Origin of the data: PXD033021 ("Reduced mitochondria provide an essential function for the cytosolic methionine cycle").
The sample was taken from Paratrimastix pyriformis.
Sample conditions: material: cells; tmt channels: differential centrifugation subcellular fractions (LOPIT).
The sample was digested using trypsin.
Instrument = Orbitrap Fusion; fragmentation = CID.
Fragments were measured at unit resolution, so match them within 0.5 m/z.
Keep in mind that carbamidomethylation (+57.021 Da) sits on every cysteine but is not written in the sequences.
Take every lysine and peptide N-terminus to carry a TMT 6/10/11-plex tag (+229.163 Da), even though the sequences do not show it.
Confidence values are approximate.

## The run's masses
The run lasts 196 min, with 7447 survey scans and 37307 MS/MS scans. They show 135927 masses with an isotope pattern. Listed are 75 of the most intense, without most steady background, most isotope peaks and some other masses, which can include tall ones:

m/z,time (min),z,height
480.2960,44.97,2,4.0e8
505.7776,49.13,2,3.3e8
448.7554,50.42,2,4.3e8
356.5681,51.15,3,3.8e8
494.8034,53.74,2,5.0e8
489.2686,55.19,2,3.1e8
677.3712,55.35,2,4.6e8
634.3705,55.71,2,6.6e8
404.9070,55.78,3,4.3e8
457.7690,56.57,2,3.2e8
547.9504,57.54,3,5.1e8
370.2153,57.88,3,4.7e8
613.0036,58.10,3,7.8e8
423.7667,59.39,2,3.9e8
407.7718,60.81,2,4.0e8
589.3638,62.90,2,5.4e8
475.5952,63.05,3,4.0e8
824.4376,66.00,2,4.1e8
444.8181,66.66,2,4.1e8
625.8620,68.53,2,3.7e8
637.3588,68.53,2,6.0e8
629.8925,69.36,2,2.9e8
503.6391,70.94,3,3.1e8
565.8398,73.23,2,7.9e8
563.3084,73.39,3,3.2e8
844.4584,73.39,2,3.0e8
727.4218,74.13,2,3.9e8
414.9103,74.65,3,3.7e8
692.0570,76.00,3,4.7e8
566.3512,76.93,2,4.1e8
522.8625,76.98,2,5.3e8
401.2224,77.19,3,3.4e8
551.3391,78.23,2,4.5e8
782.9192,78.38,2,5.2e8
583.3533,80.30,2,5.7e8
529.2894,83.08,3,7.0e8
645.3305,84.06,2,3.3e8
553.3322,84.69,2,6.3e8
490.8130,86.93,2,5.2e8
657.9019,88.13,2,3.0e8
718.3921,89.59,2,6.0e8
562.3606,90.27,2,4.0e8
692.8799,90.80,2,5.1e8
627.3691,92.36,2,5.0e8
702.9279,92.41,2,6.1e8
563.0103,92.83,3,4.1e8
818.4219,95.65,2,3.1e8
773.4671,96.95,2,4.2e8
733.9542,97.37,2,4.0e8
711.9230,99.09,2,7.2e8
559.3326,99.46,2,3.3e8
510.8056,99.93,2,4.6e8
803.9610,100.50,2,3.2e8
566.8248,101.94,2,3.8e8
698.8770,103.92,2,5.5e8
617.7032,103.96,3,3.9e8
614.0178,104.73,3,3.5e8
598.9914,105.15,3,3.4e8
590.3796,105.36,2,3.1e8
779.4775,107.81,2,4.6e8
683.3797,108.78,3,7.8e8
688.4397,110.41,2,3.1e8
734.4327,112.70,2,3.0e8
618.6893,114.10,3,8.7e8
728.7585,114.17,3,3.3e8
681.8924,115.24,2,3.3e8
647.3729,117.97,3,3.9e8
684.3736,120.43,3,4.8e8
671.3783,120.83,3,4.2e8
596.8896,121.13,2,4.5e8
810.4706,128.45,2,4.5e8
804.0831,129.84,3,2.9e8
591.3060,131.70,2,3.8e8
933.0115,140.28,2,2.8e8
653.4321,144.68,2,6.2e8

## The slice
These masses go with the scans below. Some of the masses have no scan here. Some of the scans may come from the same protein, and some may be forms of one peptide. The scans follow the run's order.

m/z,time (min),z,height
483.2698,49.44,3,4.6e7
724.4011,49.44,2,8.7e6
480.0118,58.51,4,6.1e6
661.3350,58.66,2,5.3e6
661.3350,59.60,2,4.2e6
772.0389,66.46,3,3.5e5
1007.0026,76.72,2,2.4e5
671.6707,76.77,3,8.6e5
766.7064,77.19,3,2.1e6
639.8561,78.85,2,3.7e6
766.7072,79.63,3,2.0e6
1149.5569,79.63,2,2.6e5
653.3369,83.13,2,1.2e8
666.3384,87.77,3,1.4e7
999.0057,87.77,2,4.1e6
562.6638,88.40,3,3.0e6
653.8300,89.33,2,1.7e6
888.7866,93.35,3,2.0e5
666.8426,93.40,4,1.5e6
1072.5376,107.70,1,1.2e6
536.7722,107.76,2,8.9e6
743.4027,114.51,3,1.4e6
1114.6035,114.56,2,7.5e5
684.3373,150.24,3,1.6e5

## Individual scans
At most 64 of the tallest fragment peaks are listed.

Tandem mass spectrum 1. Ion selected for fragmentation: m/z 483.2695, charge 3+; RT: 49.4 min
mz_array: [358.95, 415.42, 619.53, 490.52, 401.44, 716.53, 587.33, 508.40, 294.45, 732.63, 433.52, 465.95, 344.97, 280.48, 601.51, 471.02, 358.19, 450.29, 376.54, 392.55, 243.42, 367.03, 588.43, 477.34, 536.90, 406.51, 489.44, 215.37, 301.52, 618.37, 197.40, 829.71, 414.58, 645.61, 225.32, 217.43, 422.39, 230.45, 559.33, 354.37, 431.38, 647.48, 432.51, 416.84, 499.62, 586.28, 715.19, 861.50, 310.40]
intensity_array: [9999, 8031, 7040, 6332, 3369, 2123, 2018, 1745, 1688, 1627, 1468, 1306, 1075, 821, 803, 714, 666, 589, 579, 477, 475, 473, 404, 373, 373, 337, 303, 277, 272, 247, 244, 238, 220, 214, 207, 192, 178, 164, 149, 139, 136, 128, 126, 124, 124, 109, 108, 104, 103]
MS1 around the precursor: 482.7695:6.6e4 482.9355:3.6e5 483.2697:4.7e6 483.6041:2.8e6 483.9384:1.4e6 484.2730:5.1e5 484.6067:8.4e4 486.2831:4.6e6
Proposed peptide: GYHEIEGGK
Conf.: high, 99%
From: V-type proton ATPase subunit a (PAPYR_10425, A0ABQ8U8U1)
Peak assignments: 294.45 is b3++, 301.52 is y4-H2O++, 358.95 is b4++, 367.03 is y5++, 376.54 is y1, 406.51 is b5-H2O++, 415.42 is b5++ or y2-H2O, 433.52 is y2, 450.29 is b2, 471.02 is b6-H2O++, 490.52 is y3, 508.40 is b7++, 536.90 is b8++, 587.33 is b3, 588.43 is b3 isotope, 601.51 is y4-H2O, 619.53 is y4, 716.53 is b4, 732.63 is y5, 829.71 is b5

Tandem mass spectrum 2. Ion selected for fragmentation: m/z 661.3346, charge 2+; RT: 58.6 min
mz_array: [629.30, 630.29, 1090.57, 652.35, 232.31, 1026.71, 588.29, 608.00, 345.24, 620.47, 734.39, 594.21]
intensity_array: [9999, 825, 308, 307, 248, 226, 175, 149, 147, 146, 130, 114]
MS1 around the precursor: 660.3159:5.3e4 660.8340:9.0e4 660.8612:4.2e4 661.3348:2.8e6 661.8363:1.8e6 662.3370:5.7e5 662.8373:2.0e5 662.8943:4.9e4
Proposed peptide: DM(ox)LEQVEGR
Conf.: fairly high, 90%
From: V-type proton ATPase subunit a (PAPYR_10425, A0ABQ8U8U1)
Peak assignments: 232.31 is y2, 345.24 is b1, 652.35 is precursor-H2O++, 734.39 is b4, 1090.57 is b7

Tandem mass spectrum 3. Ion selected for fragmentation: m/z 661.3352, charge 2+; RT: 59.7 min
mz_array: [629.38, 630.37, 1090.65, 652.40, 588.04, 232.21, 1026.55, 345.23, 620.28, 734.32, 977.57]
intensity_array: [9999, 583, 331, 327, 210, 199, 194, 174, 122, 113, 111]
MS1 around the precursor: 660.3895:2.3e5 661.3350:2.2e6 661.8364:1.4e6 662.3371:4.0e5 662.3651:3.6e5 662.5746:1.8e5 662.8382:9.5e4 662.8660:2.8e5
Same precursor as scan 2. The peaks in common include that scan's b1, b4, b7 and y2.
Proposed peptide: DM(ox)LEQVEGR
Conf.: fairly high, 90%
From: V-type proton ATPase subunit a (PAPYR_10425, A0ABQ8U8U1)
Peak assignments: 232.21 is y2, 345.23 is b1, 652.40 is precursor-H2O++, 734.32 is b4, 1090.65 is b7

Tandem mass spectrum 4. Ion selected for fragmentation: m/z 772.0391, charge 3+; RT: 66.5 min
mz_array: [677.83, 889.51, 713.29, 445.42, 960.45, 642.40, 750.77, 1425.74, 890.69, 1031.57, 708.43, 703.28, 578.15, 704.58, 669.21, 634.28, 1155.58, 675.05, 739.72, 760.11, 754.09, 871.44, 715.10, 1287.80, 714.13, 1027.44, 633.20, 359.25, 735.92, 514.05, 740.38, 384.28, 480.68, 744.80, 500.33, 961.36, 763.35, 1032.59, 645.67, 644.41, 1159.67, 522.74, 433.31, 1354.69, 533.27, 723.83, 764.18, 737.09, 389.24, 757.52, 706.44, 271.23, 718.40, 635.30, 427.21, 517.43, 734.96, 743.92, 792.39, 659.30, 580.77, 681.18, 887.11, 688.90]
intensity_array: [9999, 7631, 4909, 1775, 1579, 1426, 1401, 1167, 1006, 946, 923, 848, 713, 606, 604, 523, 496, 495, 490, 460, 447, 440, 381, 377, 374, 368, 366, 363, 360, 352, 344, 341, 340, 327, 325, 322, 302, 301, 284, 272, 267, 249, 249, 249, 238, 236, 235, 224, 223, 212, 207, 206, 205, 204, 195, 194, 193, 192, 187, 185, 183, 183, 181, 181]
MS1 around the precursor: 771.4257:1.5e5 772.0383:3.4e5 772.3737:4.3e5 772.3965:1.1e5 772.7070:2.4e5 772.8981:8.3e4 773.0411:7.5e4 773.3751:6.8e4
Proposed peptide: GGEM(ox)M(ox)PYQQAAPGTTSSALR
Conf.: high, 99%
From: V-type proton ATPase subunit a (PAPYR_10425, A0ABQ8U8U1)
Peak assignments: 271.23 is y2-NH3, 359.25 is y3, 445.42 is y9++ or a3, 533.27 is y5, 634.28 is y6, 635.30 is y6 isotope, 642.40 is b9++, 644.41 is y13++, 677.83 is b10++, 713.29 is b11++, 718.40 is y7-NH3, 792.39 is y8, 871.44 is y9-H2O, 889.51 is y9, 890.69 is y9 isotope, 960.45 is y10, 961.36 is y10 isotope, 1027.44 is b7, 1031.57 is y11, 1032.59 is y11 isotope, 1155.58 is b8, 1159.67 is y12, 1287.80 is y13, 1354.69 is b10, 1425.74 is b11

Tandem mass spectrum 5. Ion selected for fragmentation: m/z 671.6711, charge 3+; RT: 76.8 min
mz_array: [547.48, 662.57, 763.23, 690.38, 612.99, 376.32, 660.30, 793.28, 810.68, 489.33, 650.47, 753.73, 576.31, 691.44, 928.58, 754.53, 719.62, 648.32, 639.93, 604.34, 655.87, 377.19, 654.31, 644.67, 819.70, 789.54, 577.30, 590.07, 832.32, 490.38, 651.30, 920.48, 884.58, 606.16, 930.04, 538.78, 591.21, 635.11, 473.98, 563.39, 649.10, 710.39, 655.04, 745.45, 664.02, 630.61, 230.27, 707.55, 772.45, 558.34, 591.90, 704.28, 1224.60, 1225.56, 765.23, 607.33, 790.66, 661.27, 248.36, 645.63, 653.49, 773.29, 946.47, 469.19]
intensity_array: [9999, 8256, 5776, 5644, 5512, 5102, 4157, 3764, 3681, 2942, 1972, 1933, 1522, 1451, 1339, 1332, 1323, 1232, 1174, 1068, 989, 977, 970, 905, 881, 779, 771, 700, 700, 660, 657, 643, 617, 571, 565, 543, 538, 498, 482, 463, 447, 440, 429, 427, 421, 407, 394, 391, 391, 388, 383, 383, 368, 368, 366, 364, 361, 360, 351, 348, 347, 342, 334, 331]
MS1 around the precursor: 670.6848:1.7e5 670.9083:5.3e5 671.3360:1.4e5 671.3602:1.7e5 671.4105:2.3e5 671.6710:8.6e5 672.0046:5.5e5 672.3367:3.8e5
Proposed peptide: ECANQNM(ox)MVNSLK
Conf.: fairly high, 90%
Lower-ranked matches: ECANQNMM(ox)VNSLK - very low, 5%
The site of the modification is ambiguous.
From: V-type proton ATPase subunit a (PAPYR_10425, A0ABQ8U8U1)
Peak assignments under the best match: 376.32 is y1, 377.19 is y1 isotope, 489.33 is y2, 490.38 is y2 isotope, 547.48 is b7++, 558.34 is y3-H2O, 576.31 is y3, 577.30 is y3 isotope, 612.99 is b8++, 662.57 is b9++, 690.38 is y4, 691.44 is y4 isotope, 704.28 is b4, 719.62 is b10++, 753.73 is b11-H2O++, 763.23 is b11++, 772.45 is y5-NH3, 789.54 is y5, 790.66 is y5 isotope, 810.68 is b12-H2O++, 819.70 is b12++ or y12-NH3++, 832.32 is b5, 920.48 is y6, 946.47 is b6, 1224.60 is b8

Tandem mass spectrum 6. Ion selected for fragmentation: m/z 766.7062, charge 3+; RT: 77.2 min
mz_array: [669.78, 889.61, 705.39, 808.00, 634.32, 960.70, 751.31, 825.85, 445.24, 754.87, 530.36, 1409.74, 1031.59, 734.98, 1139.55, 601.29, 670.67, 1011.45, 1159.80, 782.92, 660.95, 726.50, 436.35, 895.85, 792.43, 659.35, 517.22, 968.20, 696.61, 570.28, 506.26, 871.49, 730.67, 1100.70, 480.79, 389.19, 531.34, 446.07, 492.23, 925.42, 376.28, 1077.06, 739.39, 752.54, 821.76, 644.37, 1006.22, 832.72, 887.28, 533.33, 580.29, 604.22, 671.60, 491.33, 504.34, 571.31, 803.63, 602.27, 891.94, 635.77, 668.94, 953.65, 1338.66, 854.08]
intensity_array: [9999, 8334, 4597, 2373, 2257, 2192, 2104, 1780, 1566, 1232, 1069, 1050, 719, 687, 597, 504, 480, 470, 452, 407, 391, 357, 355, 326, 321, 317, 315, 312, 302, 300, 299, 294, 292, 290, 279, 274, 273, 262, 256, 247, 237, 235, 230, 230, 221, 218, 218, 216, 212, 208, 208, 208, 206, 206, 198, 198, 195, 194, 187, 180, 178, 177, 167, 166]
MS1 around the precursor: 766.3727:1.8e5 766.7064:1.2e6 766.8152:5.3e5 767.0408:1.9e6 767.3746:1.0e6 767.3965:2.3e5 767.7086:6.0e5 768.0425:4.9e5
Against scan 4, this peptide measures about 16.00 Da lighter. Recurring here: that scan's y5, y6, y8, y9, y10, y11, y12 and y13++. Moved by the same mass, divided by the ion's charge: scan 4's b7 to 1011.45, b8 to 1139.55, b10 to 1338.66, b10++ to 669.78, b11 to 1409.74.
Proposed peptide: GGEMM(ox)PYQQAAPGTTSSALR
Conf.: fairly high, 85%
Lower-ranked matches: GGEM(ox)MPYQQAAPGTTSSALR - very low, 15%
The site of the modification is ambiguous.
From: V-type proton ATPase subunit a (PAPYR_10425, A0ABQ8U8U1)
Peak assignments under the best match: 445.24 is a3 or y9++, 480.79 is y10++, 533.33 is y5, 580.29 is y12++, 604.22 is b4, 634.32 is y6, 644.37 is y13++, 669.78 is b10++, 705.39 is b11++, 751.31 is b5, 792.43 is y8, 871.49 is y9-H2O, 889.61 is y9, 960.70 is y10, 1011.45 is b7, 1031.59 is y11, 1139.55 is b8, 1159.80 is y12, 1338.66 is b10, 1409.74 is b11

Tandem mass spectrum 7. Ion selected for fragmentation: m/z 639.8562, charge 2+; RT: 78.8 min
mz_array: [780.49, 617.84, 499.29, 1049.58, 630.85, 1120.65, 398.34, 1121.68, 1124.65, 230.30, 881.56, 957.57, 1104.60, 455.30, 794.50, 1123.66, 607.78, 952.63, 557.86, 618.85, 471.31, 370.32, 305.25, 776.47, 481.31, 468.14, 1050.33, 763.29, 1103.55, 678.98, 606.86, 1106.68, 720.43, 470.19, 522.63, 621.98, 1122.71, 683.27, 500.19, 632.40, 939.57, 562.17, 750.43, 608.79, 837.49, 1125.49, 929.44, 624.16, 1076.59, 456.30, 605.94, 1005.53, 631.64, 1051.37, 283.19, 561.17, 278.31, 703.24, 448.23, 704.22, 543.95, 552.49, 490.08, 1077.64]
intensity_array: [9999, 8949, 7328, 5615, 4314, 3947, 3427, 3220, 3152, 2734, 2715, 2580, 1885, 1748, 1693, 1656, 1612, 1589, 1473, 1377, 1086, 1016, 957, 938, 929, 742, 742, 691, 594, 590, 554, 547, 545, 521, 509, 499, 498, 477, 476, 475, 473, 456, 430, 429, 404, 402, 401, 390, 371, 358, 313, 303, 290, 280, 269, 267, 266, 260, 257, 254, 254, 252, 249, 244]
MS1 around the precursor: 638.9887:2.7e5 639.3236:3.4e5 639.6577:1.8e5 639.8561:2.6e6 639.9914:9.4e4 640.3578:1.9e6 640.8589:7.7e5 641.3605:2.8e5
Proposed peptide: PATPPTYFR
Conf.: high, 99%
From: V-type proton ATPase subunit a (PAPYR_10425, A0ABQ8U8U1)
Peak assignments: 305.25 is y2-NH3, 370.32 is a2, 398.34 is b2, 471.31 is a3, 481.31 is b3-H2O, 499.29 is b3, 500.19 is b3 isotope, 630.85 is precursor-H2O++, 776.47 is b6-H2O, 780.49 is y6, 794.50 is b6, 881.56 is y7, 939.57 is b7-H2O, 952.63 is y8, 957.57 is b7, 1104.60 is b8

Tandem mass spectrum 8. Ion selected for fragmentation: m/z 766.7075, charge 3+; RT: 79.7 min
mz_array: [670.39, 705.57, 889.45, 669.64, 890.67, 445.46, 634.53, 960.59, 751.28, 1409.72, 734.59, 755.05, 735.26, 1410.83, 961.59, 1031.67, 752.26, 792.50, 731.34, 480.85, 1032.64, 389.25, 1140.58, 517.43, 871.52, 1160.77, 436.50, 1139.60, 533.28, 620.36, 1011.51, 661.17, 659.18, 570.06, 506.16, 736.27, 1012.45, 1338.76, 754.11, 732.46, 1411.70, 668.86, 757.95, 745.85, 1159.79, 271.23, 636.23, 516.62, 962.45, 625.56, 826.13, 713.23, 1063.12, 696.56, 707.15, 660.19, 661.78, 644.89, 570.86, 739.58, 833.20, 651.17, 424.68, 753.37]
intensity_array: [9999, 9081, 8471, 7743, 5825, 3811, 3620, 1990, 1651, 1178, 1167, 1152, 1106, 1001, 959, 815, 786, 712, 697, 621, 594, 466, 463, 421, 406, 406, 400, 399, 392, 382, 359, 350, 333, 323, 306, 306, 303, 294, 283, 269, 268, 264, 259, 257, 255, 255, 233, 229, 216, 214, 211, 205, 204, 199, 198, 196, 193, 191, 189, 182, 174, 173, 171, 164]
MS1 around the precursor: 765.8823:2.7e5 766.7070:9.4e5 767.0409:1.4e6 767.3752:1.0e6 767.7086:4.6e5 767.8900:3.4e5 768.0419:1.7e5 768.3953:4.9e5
The same precursor as scan 6, but 2 min later. A modification may sit on another residue here, which would move the fragments between the two sites. Shared peaks include scan 6's y5, y6, y8, y9, y10, y10++, y11 and y12.
Proposed peptide: GGEM(ox)MPYQQAAPGTTSSALR
Conf.: fairly high, 85%
Lower-ranked matches: GGEMM(ox)PYQQAAPGTTSSALR - very low, 15%
The site of the modification is ambiguous.
From: V-type proton ATPase subunit a (PAPYR_10425, A0ABQ8U8U1)
Peak assignments under the best match: 271.23 is y2-NH3, 445.46 is a3 or y9++, 480.85 is y10++, 516.62 is y11++, 533.28 is y5, 620.36 is b4, 634.53 is y6, 669.64 is b10++, 705.57 is b11++, 735.26 is y7, 736.27 is y7 isotope, 751.28 is b5, 752.26 is b5 isotope, 754.11 is b12++, 792.50 is y8, 871.52 is y9-H2O, 889.45 is y9, 960.59 is y10, 961.59 is y10 isotope, 1011.51 is b7, 1031.67 is y11, 1032.64 is y11 isotope, 1139.60 is b8, 1159.79 is y12, 1338.76 is b10, 1409.72 is b11, 1410.83 is b11 isotope

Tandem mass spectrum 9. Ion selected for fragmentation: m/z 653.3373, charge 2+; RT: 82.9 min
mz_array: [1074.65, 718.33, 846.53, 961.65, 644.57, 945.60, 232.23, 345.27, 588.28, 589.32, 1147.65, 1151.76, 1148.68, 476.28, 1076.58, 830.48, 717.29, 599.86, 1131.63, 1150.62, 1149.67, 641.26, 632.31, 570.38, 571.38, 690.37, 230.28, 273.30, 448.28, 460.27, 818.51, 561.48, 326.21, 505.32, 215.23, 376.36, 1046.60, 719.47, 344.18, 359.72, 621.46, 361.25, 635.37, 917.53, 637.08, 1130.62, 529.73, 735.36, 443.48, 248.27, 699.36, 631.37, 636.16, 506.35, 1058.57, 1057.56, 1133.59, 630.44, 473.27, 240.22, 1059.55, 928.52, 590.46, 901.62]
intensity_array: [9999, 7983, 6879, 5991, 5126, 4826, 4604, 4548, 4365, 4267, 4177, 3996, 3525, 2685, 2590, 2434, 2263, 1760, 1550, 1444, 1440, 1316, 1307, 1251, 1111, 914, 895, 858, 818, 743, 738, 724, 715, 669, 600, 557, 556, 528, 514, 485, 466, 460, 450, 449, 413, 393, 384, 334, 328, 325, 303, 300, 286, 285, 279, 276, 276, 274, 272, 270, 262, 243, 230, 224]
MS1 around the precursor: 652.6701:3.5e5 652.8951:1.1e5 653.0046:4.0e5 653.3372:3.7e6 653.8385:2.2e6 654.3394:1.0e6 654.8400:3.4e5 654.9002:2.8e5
Against scan 2, the neutral mass is about 15.99 Da lighter. Shared peaks include that scan's b1 and y2. Moved by the same mass: that scan's b4 to 718.33, b7 to 1074.65.
Proposed peptide: DMLEQVEGR
Conf.: high, 99%
From: V-type proton ATPase subunit a (PAPYR_10425, A0ABQ8U8U1)
Peak assignments: 215.23 is y2-NH3, 232.23 is y2, 344.18 is y3-NH3, 345.27 is b1, 361.25 is y3, 448.28 is a2, 460.27 is y4, 476.28 is b2, 561.48 is a3, 570.38 is y5-H2O, 588.28 is y5, 644.57 is precursor-H2O++, 690.37 is a4, 699.36 is y6-H2O, 717.29 is y6, 718.33 is b4, 719.47 is b4 isotope, 818.51 is a5, 830.48 is y7, 846.53 is b5, 917.53 is a6, 928.52 is b6-NH3, 945.60 is b6, 961.65 is y8, 1046.60 is a7, 1057.56 is b7-NH3, 1074.65 is b7, 1131.63 is b8

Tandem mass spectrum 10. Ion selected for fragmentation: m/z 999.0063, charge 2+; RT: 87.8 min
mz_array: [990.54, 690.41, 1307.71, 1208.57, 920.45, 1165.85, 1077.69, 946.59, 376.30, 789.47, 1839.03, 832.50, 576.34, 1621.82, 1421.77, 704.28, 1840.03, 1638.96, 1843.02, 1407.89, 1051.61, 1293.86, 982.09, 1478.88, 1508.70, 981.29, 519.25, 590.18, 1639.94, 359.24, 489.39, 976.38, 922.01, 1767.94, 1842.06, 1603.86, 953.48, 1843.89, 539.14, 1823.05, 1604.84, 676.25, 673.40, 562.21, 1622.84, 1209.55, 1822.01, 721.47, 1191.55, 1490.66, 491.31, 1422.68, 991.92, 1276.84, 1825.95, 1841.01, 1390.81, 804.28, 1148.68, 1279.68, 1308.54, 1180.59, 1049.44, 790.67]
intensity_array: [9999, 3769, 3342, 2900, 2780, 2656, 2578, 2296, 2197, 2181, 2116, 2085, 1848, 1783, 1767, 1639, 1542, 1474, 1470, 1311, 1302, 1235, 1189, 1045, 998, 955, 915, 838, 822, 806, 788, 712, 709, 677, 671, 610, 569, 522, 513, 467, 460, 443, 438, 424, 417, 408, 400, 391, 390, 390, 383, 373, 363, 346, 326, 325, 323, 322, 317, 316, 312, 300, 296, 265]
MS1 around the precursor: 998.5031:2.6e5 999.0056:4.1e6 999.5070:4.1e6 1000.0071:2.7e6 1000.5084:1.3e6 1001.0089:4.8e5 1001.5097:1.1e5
Relative to scan 5, this peptide measures about 15.99 Da lighter. Recurring here: scan 5's b5, b6, y1, y2, y3, y4, y5 and y6. Moved by the same mass: scan 5's b8 to 1208.57.
Proposed peptide: ECANQNMMVNSLK
Conf.: high, 99%
From: V-type proton ATPase subunit a (PAPYR_10425, A0ABQ8U8U1)
Peak assignments: 359.24 is b1, 376.30 is y1, 489.39 is y2, 491.31 is a2, 519.25 is b2, 562.21 is a3, 576.34 is y3, 590.18 is b3, 673.40 is y4-NH3, 690.41 is y4, 704.28 is b4, 789.47 is y5, 790.67 is y5 isotope, 832.50 is b5, 920.45 is y6, 946.59 is b6, 1051.61 is y7, 1077.69 is b7, 1148.68 is y8-NH3, 1165.85 is y8, 1180.59 is a8, 1191.55 is b8-NH3, 1208.57 is b8, 1209.55 is b8 isotope, 1276.84 is y9-NH3, 1279.68 is a9, 1293.86 is y9, 1307.71 is b9, 1308.54 is b9 isotope, 1390.81 is y10-NH3, 1407.89 is y10, 1421.77 is b10, 1422.68 is b10 isotope, 1478.88 is y11, 1490.66 is b11-H2O, 1508.70 is b11, 1603.86 is b12-H2O, 1621.82 is b12, 1622.84 is b12 isotope, 1638.96 is y12, 1639.94 is y12 isotope

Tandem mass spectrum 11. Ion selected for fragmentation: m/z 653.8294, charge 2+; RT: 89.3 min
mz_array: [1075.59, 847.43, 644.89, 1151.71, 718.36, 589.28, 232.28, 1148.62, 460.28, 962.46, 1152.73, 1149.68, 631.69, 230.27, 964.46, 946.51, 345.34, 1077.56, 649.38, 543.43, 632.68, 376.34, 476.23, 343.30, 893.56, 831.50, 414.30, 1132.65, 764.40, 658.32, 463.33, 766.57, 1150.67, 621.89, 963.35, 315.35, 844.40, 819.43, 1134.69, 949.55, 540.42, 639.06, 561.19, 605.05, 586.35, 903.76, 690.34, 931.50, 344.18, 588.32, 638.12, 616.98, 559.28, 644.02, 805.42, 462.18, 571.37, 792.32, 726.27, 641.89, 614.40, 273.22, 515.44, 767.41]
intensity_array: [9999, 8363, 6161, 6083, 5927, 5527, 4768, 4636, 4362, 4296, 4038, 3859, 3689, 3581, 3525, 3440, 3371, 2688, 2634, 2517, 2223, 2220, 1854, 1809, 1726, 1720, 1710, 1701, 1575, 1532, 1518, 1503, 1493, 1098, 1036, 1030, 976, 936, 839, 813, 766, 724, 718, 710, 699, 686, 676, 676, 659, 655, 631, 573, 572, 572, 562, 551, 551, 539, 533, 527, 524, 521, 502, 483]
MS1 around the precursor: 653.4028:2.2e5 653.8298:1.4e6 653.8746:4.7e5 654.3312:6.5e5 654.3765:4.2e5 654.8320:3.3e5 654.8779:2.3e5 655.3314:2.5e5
Compared with scan 9, the neutral mass is about 0.98 Da heavier. The peaks in common include that scan's b1, b2, y2 and y4.
Proposed peptide: DMLEQ(deam)VEGR
Conf.: fairly high, 95%
From: V-type proton ATPase subunit a (PAPYR_10425, A0ABQ8U8U1)
Peak assignments: 232.28 is y2, 345.34 is b1, 460.28 is y4, 476.23 is b2, 589.28 is y5, 644.89 is precursor-H2O++, 690.34 is a4, 718.36 is y6, 819.43 is a5, 831.50 is y7, 847.43 is b5, 946.51 is b6, 962.46 is y8, 963.35 is y8 isotope, 1075.59 is b7, 1132.65 is b8

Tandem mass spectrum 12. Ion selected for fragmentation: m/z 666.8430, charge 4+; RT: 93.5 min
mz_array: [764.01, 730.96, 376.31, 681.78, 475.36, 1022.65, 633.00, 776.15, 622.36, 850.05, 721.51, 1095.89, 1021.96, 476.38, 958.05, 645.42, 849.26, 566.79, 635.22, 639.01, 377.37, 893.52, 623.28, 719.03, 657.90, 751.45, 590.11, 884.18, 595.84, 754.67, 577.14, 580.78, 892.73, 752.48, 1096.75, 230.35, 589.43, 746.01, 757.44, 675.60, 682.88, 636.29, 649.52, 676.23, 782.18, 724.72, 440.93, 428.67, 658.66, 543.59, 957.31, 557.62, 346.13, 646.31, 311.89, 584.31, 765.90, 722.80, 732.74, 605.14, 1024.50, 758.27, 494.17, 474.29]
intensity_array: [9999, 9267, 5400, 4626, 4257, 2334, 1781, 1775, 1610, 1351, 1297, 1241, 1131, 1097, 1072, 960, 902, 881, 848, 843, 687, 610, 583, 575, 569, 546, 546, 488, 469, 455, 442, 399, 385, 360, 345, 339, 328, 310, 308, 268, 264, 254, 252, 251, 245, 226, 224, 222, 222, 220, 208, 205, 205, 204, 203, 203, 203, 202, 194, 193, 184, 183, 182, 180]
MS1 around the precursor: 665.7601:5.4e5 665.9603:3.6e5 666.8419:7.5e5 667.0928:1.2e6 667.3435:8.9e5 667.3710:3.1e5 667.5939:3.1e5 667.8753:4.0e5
Proposed peptide: HRPNPEAEEFNFSEEFVK
Conf.: high, 99%
From: V-type proton ATPase subunit a (PAPYR_10425, A0ABQ8U8U1)
Peak assignments: 376.31 is y1, 377.37 is y1 isotope, 475.36 is y2, 476.38 is y2 isotope, 566.79 is b12+++, 622.36 is y3, 623.28 is y3 isotope, 639.01 is b14+++, 645.42 is b9++, 681.78 is b15+++, 719.03 is b10++, 730.96 is b16+++, 751.45 is y4, 764.01 is b17+++, 776.15 is b11++, 849.26 is b12++, 1021.96 is b15++, 1095.89 is b16++

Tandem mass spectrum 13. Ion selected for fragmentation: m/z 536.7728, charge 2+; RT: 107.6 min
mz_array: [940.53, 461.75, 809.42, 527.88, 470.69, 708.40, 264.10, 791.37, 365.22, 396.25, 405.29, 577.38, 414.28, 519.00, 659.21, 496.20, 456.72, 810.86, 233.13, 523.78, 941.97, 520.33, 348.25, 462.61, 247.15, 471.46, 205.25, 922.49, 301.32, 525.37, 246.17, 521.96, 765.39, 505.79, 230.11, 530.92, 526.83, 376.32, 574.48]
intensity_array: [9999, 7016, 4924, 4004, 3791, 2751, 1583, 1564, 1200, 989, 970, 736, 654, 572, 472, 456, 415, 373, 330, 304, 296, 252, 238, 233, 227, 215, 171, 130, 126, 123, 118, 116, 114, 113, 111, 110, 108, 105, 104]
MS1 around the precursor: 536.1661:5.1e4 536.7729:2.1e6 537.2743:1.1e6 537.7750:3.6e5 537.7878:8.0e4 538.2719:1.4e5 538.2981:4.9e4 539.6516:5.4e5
Proposed peptide: AIYMTMN
Conf.: high, 99%
From: V-type proton ATPase subunit a (PAPYR_10425, A0ABQ8U8U1)
Peak assignments: 247.15 is y2-NH3, 264.10 is y2, 348.25 is y3-NH3, 365.22 is y3, 396.25 is b2-H2O, 414.28 is b2, 496.20 is y4, 527.88 is precursor-H2O++, 577.38 is b3, 659.21 is y5, 708.40 is b4, 791.37 is b5-H2O, 809.42 is b5, 922.49 is b6-H2O, 940.53 is b6

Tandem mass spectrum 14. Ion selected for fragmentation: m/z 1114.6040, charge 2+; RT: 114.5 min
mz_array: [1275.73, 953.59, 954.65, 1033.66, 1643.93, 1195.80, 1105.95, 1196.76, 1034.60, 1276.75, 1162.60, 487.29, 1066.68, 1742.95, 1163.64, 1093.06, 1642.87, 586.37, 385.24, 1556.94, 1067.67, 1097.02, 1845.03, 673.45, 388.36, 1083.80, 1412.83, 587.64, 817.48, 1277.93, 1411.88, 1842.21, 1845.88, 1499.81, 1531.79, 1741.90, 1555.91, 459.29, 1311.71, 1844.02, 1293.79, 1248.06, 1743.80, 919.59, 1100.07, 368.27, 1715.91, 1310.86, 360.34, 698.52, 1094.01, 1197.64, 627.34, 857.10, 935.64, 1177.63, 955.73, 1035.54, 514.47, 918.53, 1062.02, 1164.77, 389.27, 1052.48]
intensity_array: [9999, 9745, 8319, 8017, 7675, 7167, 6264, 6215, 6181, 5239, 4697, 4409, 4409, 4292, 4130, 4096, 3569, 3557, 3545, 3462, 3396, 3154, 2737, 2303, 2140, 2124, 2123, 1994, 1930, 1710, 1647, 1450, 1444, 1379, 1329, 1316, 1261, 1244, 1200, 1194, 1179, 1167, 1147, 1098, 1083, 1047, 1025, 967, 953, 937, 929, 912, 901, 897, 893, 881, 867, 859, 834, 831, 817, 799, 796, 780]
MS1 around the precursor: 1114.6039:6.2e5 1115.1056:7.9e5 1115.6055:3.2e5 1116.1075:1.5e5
Proposed peptide: GTVVSGSTDELPGTALEPLR
Conf.: high, 99%
From: Centrosomal protein of 44 kDa (PAPYR_4706, A0ABQ8UJJ3)
Peak assignments: 360.34 is a2, 368.27 is y3-NH3, 385.24 is y3, 388.36 is b2, 389.27 is b2 isotope, 459.29 is a3, 487.29 is b3, 514.47 is y4, 586.37 is b4, 627.34 is y5, 673.45 is b5, 698.52 is y6, 817.48 is b7, 918.53 is b8, 935.64 is y9-H2O, 953.59 is y9, 1033.66 is b9, 1034.60 is b9 isotope, 1066.68 is y10, 1067.67 is y10 isotope, 1105.95 is precursor-H2O++, 1162.60 is b10, 1163.64 is b10 isotope, 1177.63 is y11-H2O, 1195.80 is y11, 1196.76 is y11 isotope, 1275.73 is b11, 1276.75 is b11 isotope, 1293.79 is y12-NH3, 1310.86 is y12, 1411.88 is y13, 1555.91 is y15, 1642.87 is y16, 1741.90 is y17, 1844.02 is b17

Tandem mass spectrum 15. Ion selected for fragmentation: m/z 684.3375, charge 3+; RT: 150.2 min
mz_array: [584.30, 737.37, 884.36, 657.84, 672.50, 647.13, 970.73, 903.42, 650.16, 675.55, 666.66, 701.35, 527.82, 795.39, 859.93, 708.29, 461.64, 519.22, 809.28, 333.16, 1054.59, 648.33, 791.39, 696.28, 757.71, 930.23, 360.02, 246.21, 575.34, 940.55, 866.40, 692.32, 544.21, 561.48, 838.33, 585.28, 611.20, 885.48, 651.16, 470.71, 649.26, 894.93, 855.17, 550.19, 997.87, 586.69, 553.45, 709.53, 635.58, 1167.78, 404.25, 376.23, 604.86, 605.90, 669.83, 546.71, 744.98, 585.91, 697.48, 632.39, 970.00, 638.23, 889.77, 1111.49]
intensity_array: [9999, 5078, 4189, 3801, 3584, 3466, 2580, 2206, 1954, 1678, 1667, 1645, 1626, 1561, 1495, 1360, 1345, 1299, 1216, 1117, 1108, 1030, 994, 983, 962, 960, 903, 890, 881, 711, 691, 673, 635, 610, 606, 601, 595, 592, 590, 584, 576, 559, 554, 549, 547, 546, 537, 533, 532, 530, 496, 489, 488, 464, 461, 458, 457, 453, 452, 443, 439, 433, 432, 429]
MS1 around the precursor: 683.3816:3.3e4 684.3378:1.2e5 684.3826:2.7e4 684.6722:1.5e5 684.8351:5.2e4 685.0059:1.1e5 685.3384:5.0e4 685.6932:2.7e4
Compared with scan 13, the neutral mass is about 978.46 Da heavier. Recurring here: that scan's b4, b5 and b6.
Proposed peptide: AIYMTMNLFSMDASAR
Conf.: high, 99%
From: V-type proton ATPase subunit a (PAPYR_10425, A0ABQ8U8U1)
Peak assignments: 246.21 is y2, 333.16 is y3, 404.25 is y4, 519.22 is y5, 527.82 is b7++, 575.34 is b8-H2O++, 584.30 is b8++, 650.16 is y6, 651.16 is y6 isotope, 657.84 is b9++, 672.50 is y12++, 701.35 is b10++, 708.29 is b4, 737.37 is y7, 791.39 is b5-H2O, 809.28 is b5, 859.93 is b13++, 866.40 is y8-H2O, 884.36 is y8, 885.48 is y8 isotope, 903.42 is b14++, 940.55 is b6, 1054.59 is b7, 1111.49 is y10, 1167.78 is b8

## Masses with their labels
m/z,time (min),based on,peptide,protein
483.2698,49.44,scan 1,GYHEIEGGK,V-type proton ATPase subunit a (A0ABQ8U8U1)
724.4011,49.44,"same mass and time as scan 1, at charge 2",GYHEIEGGK,V-type proton ATPase subunit a (A0ABQ8U8U1)
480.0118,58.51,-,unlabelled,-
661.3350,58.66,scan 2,DM(ox)LEQVEGR,V-type proton ATPase subunit a (A0ABQ8U8U1)
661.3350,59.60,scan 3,DM(ox)LEQVEGR,V-type proton ATPase subunit a (A0ABQ8U8U1)
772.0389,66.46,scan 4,GGEM(ox)M(ox)PYQQAAPGTTSSALR,V-type proton ATPase subunit a (A0ABQ8U8U1)
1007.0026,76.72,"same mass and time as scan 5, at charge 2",ECANQNM(ox)MVNSLK (site uncertain),V-type proton ATPase subunit a (A0ABQ8U8U1)
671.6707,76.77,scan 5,ECANQNM(ox)MVNSLK (site uncertain),V-type proton ATPase subunit a (A0ABQ8U8U1)
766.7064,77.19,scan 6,GGEMM(ox)PYQQAAPGTTSSALR (site uncertain),V-type proton ATPase subunit a (A0ABQ8U8U1)
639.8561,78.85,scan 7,PATPPTYFR,V-type proton ATPase subunit a (A0ABQ8U8U1)
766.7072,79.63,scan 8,GGEM(ox)MPYQQAAPGTTSSALR (site uncertain),V-type proton ATPase subunit a (A0ABQ8U8U1)
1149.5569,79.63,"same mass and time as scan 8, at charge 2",GGEM(ox)MPYQQAAPGTTSSALR (site uncertain),V-type proton ATPase subunit a (A0ABQ8U8U1)
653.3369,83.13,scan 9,DMLEQVEGR,V-type proton ATPase subunit a (A0ABQ8U8U1)
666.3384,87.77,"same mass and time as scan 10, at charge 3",ECANQNMMVNSLK,V-type proton ATPase subunit a (A0ABQ8U8U1)
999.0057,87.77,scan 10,ECANQNMMVNSLK,V-type proton ATPase subunit a (A0ABQ8U8U1)
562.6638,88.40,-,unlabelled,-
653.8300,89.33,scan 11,DMLEQ(deam)VEGR,V-type proton ATPase subunit a (A0ABQ8U8U1)
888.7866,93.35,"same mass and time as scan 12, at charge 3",HRPNPEAEEFNFSEEFVK,V-type proton ATPase subunit a (A0ABQ8U8U1)
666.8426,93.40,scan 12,HRPNPEAEEFNFSEEFVK,V-type proton ATPase subunit a (A0ABQ8U8U1)
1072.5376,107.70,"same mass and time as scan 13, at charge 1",AIYMTMN,V-type proton ATPase subunit a (A0ABQ8U8U1)
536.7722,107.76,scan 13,AIYMTMN,V-type proton ATPase subunit a (A0ABQ8U8U1)
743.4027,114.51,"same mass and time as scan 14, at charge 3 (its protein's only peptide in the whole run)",GTVVSGSTDELPGTALEPLR,Centrosomal protein of 44 kDa (A0ABQ8UJJ3) (rests on one peptide)
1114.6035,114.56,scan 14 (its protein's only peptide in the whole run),GTVVSGSTDELPGTALEPLR,Centrosomal protein of 44 kDa (A0ABQ8UJJ3) (rests on one peptide)
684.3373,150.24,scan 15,AIYMTMNLFSMDASAR,V-type proton ATPase subunit a (A0ABQ8U8U1)

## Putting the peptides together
- Scans 1, 2, 3, 4, 5, 6, 7, 8, 9, 10, 11, 12, 13 and 15: 8 peptides of V-type proton ATPase subunit a (PAPYR_10425, A0ABQ8U8U1). These scans cover residues 164-183, 272-280, 318-333, 374-382, 523-535, 659-667 and 669-686 of its 804 residues.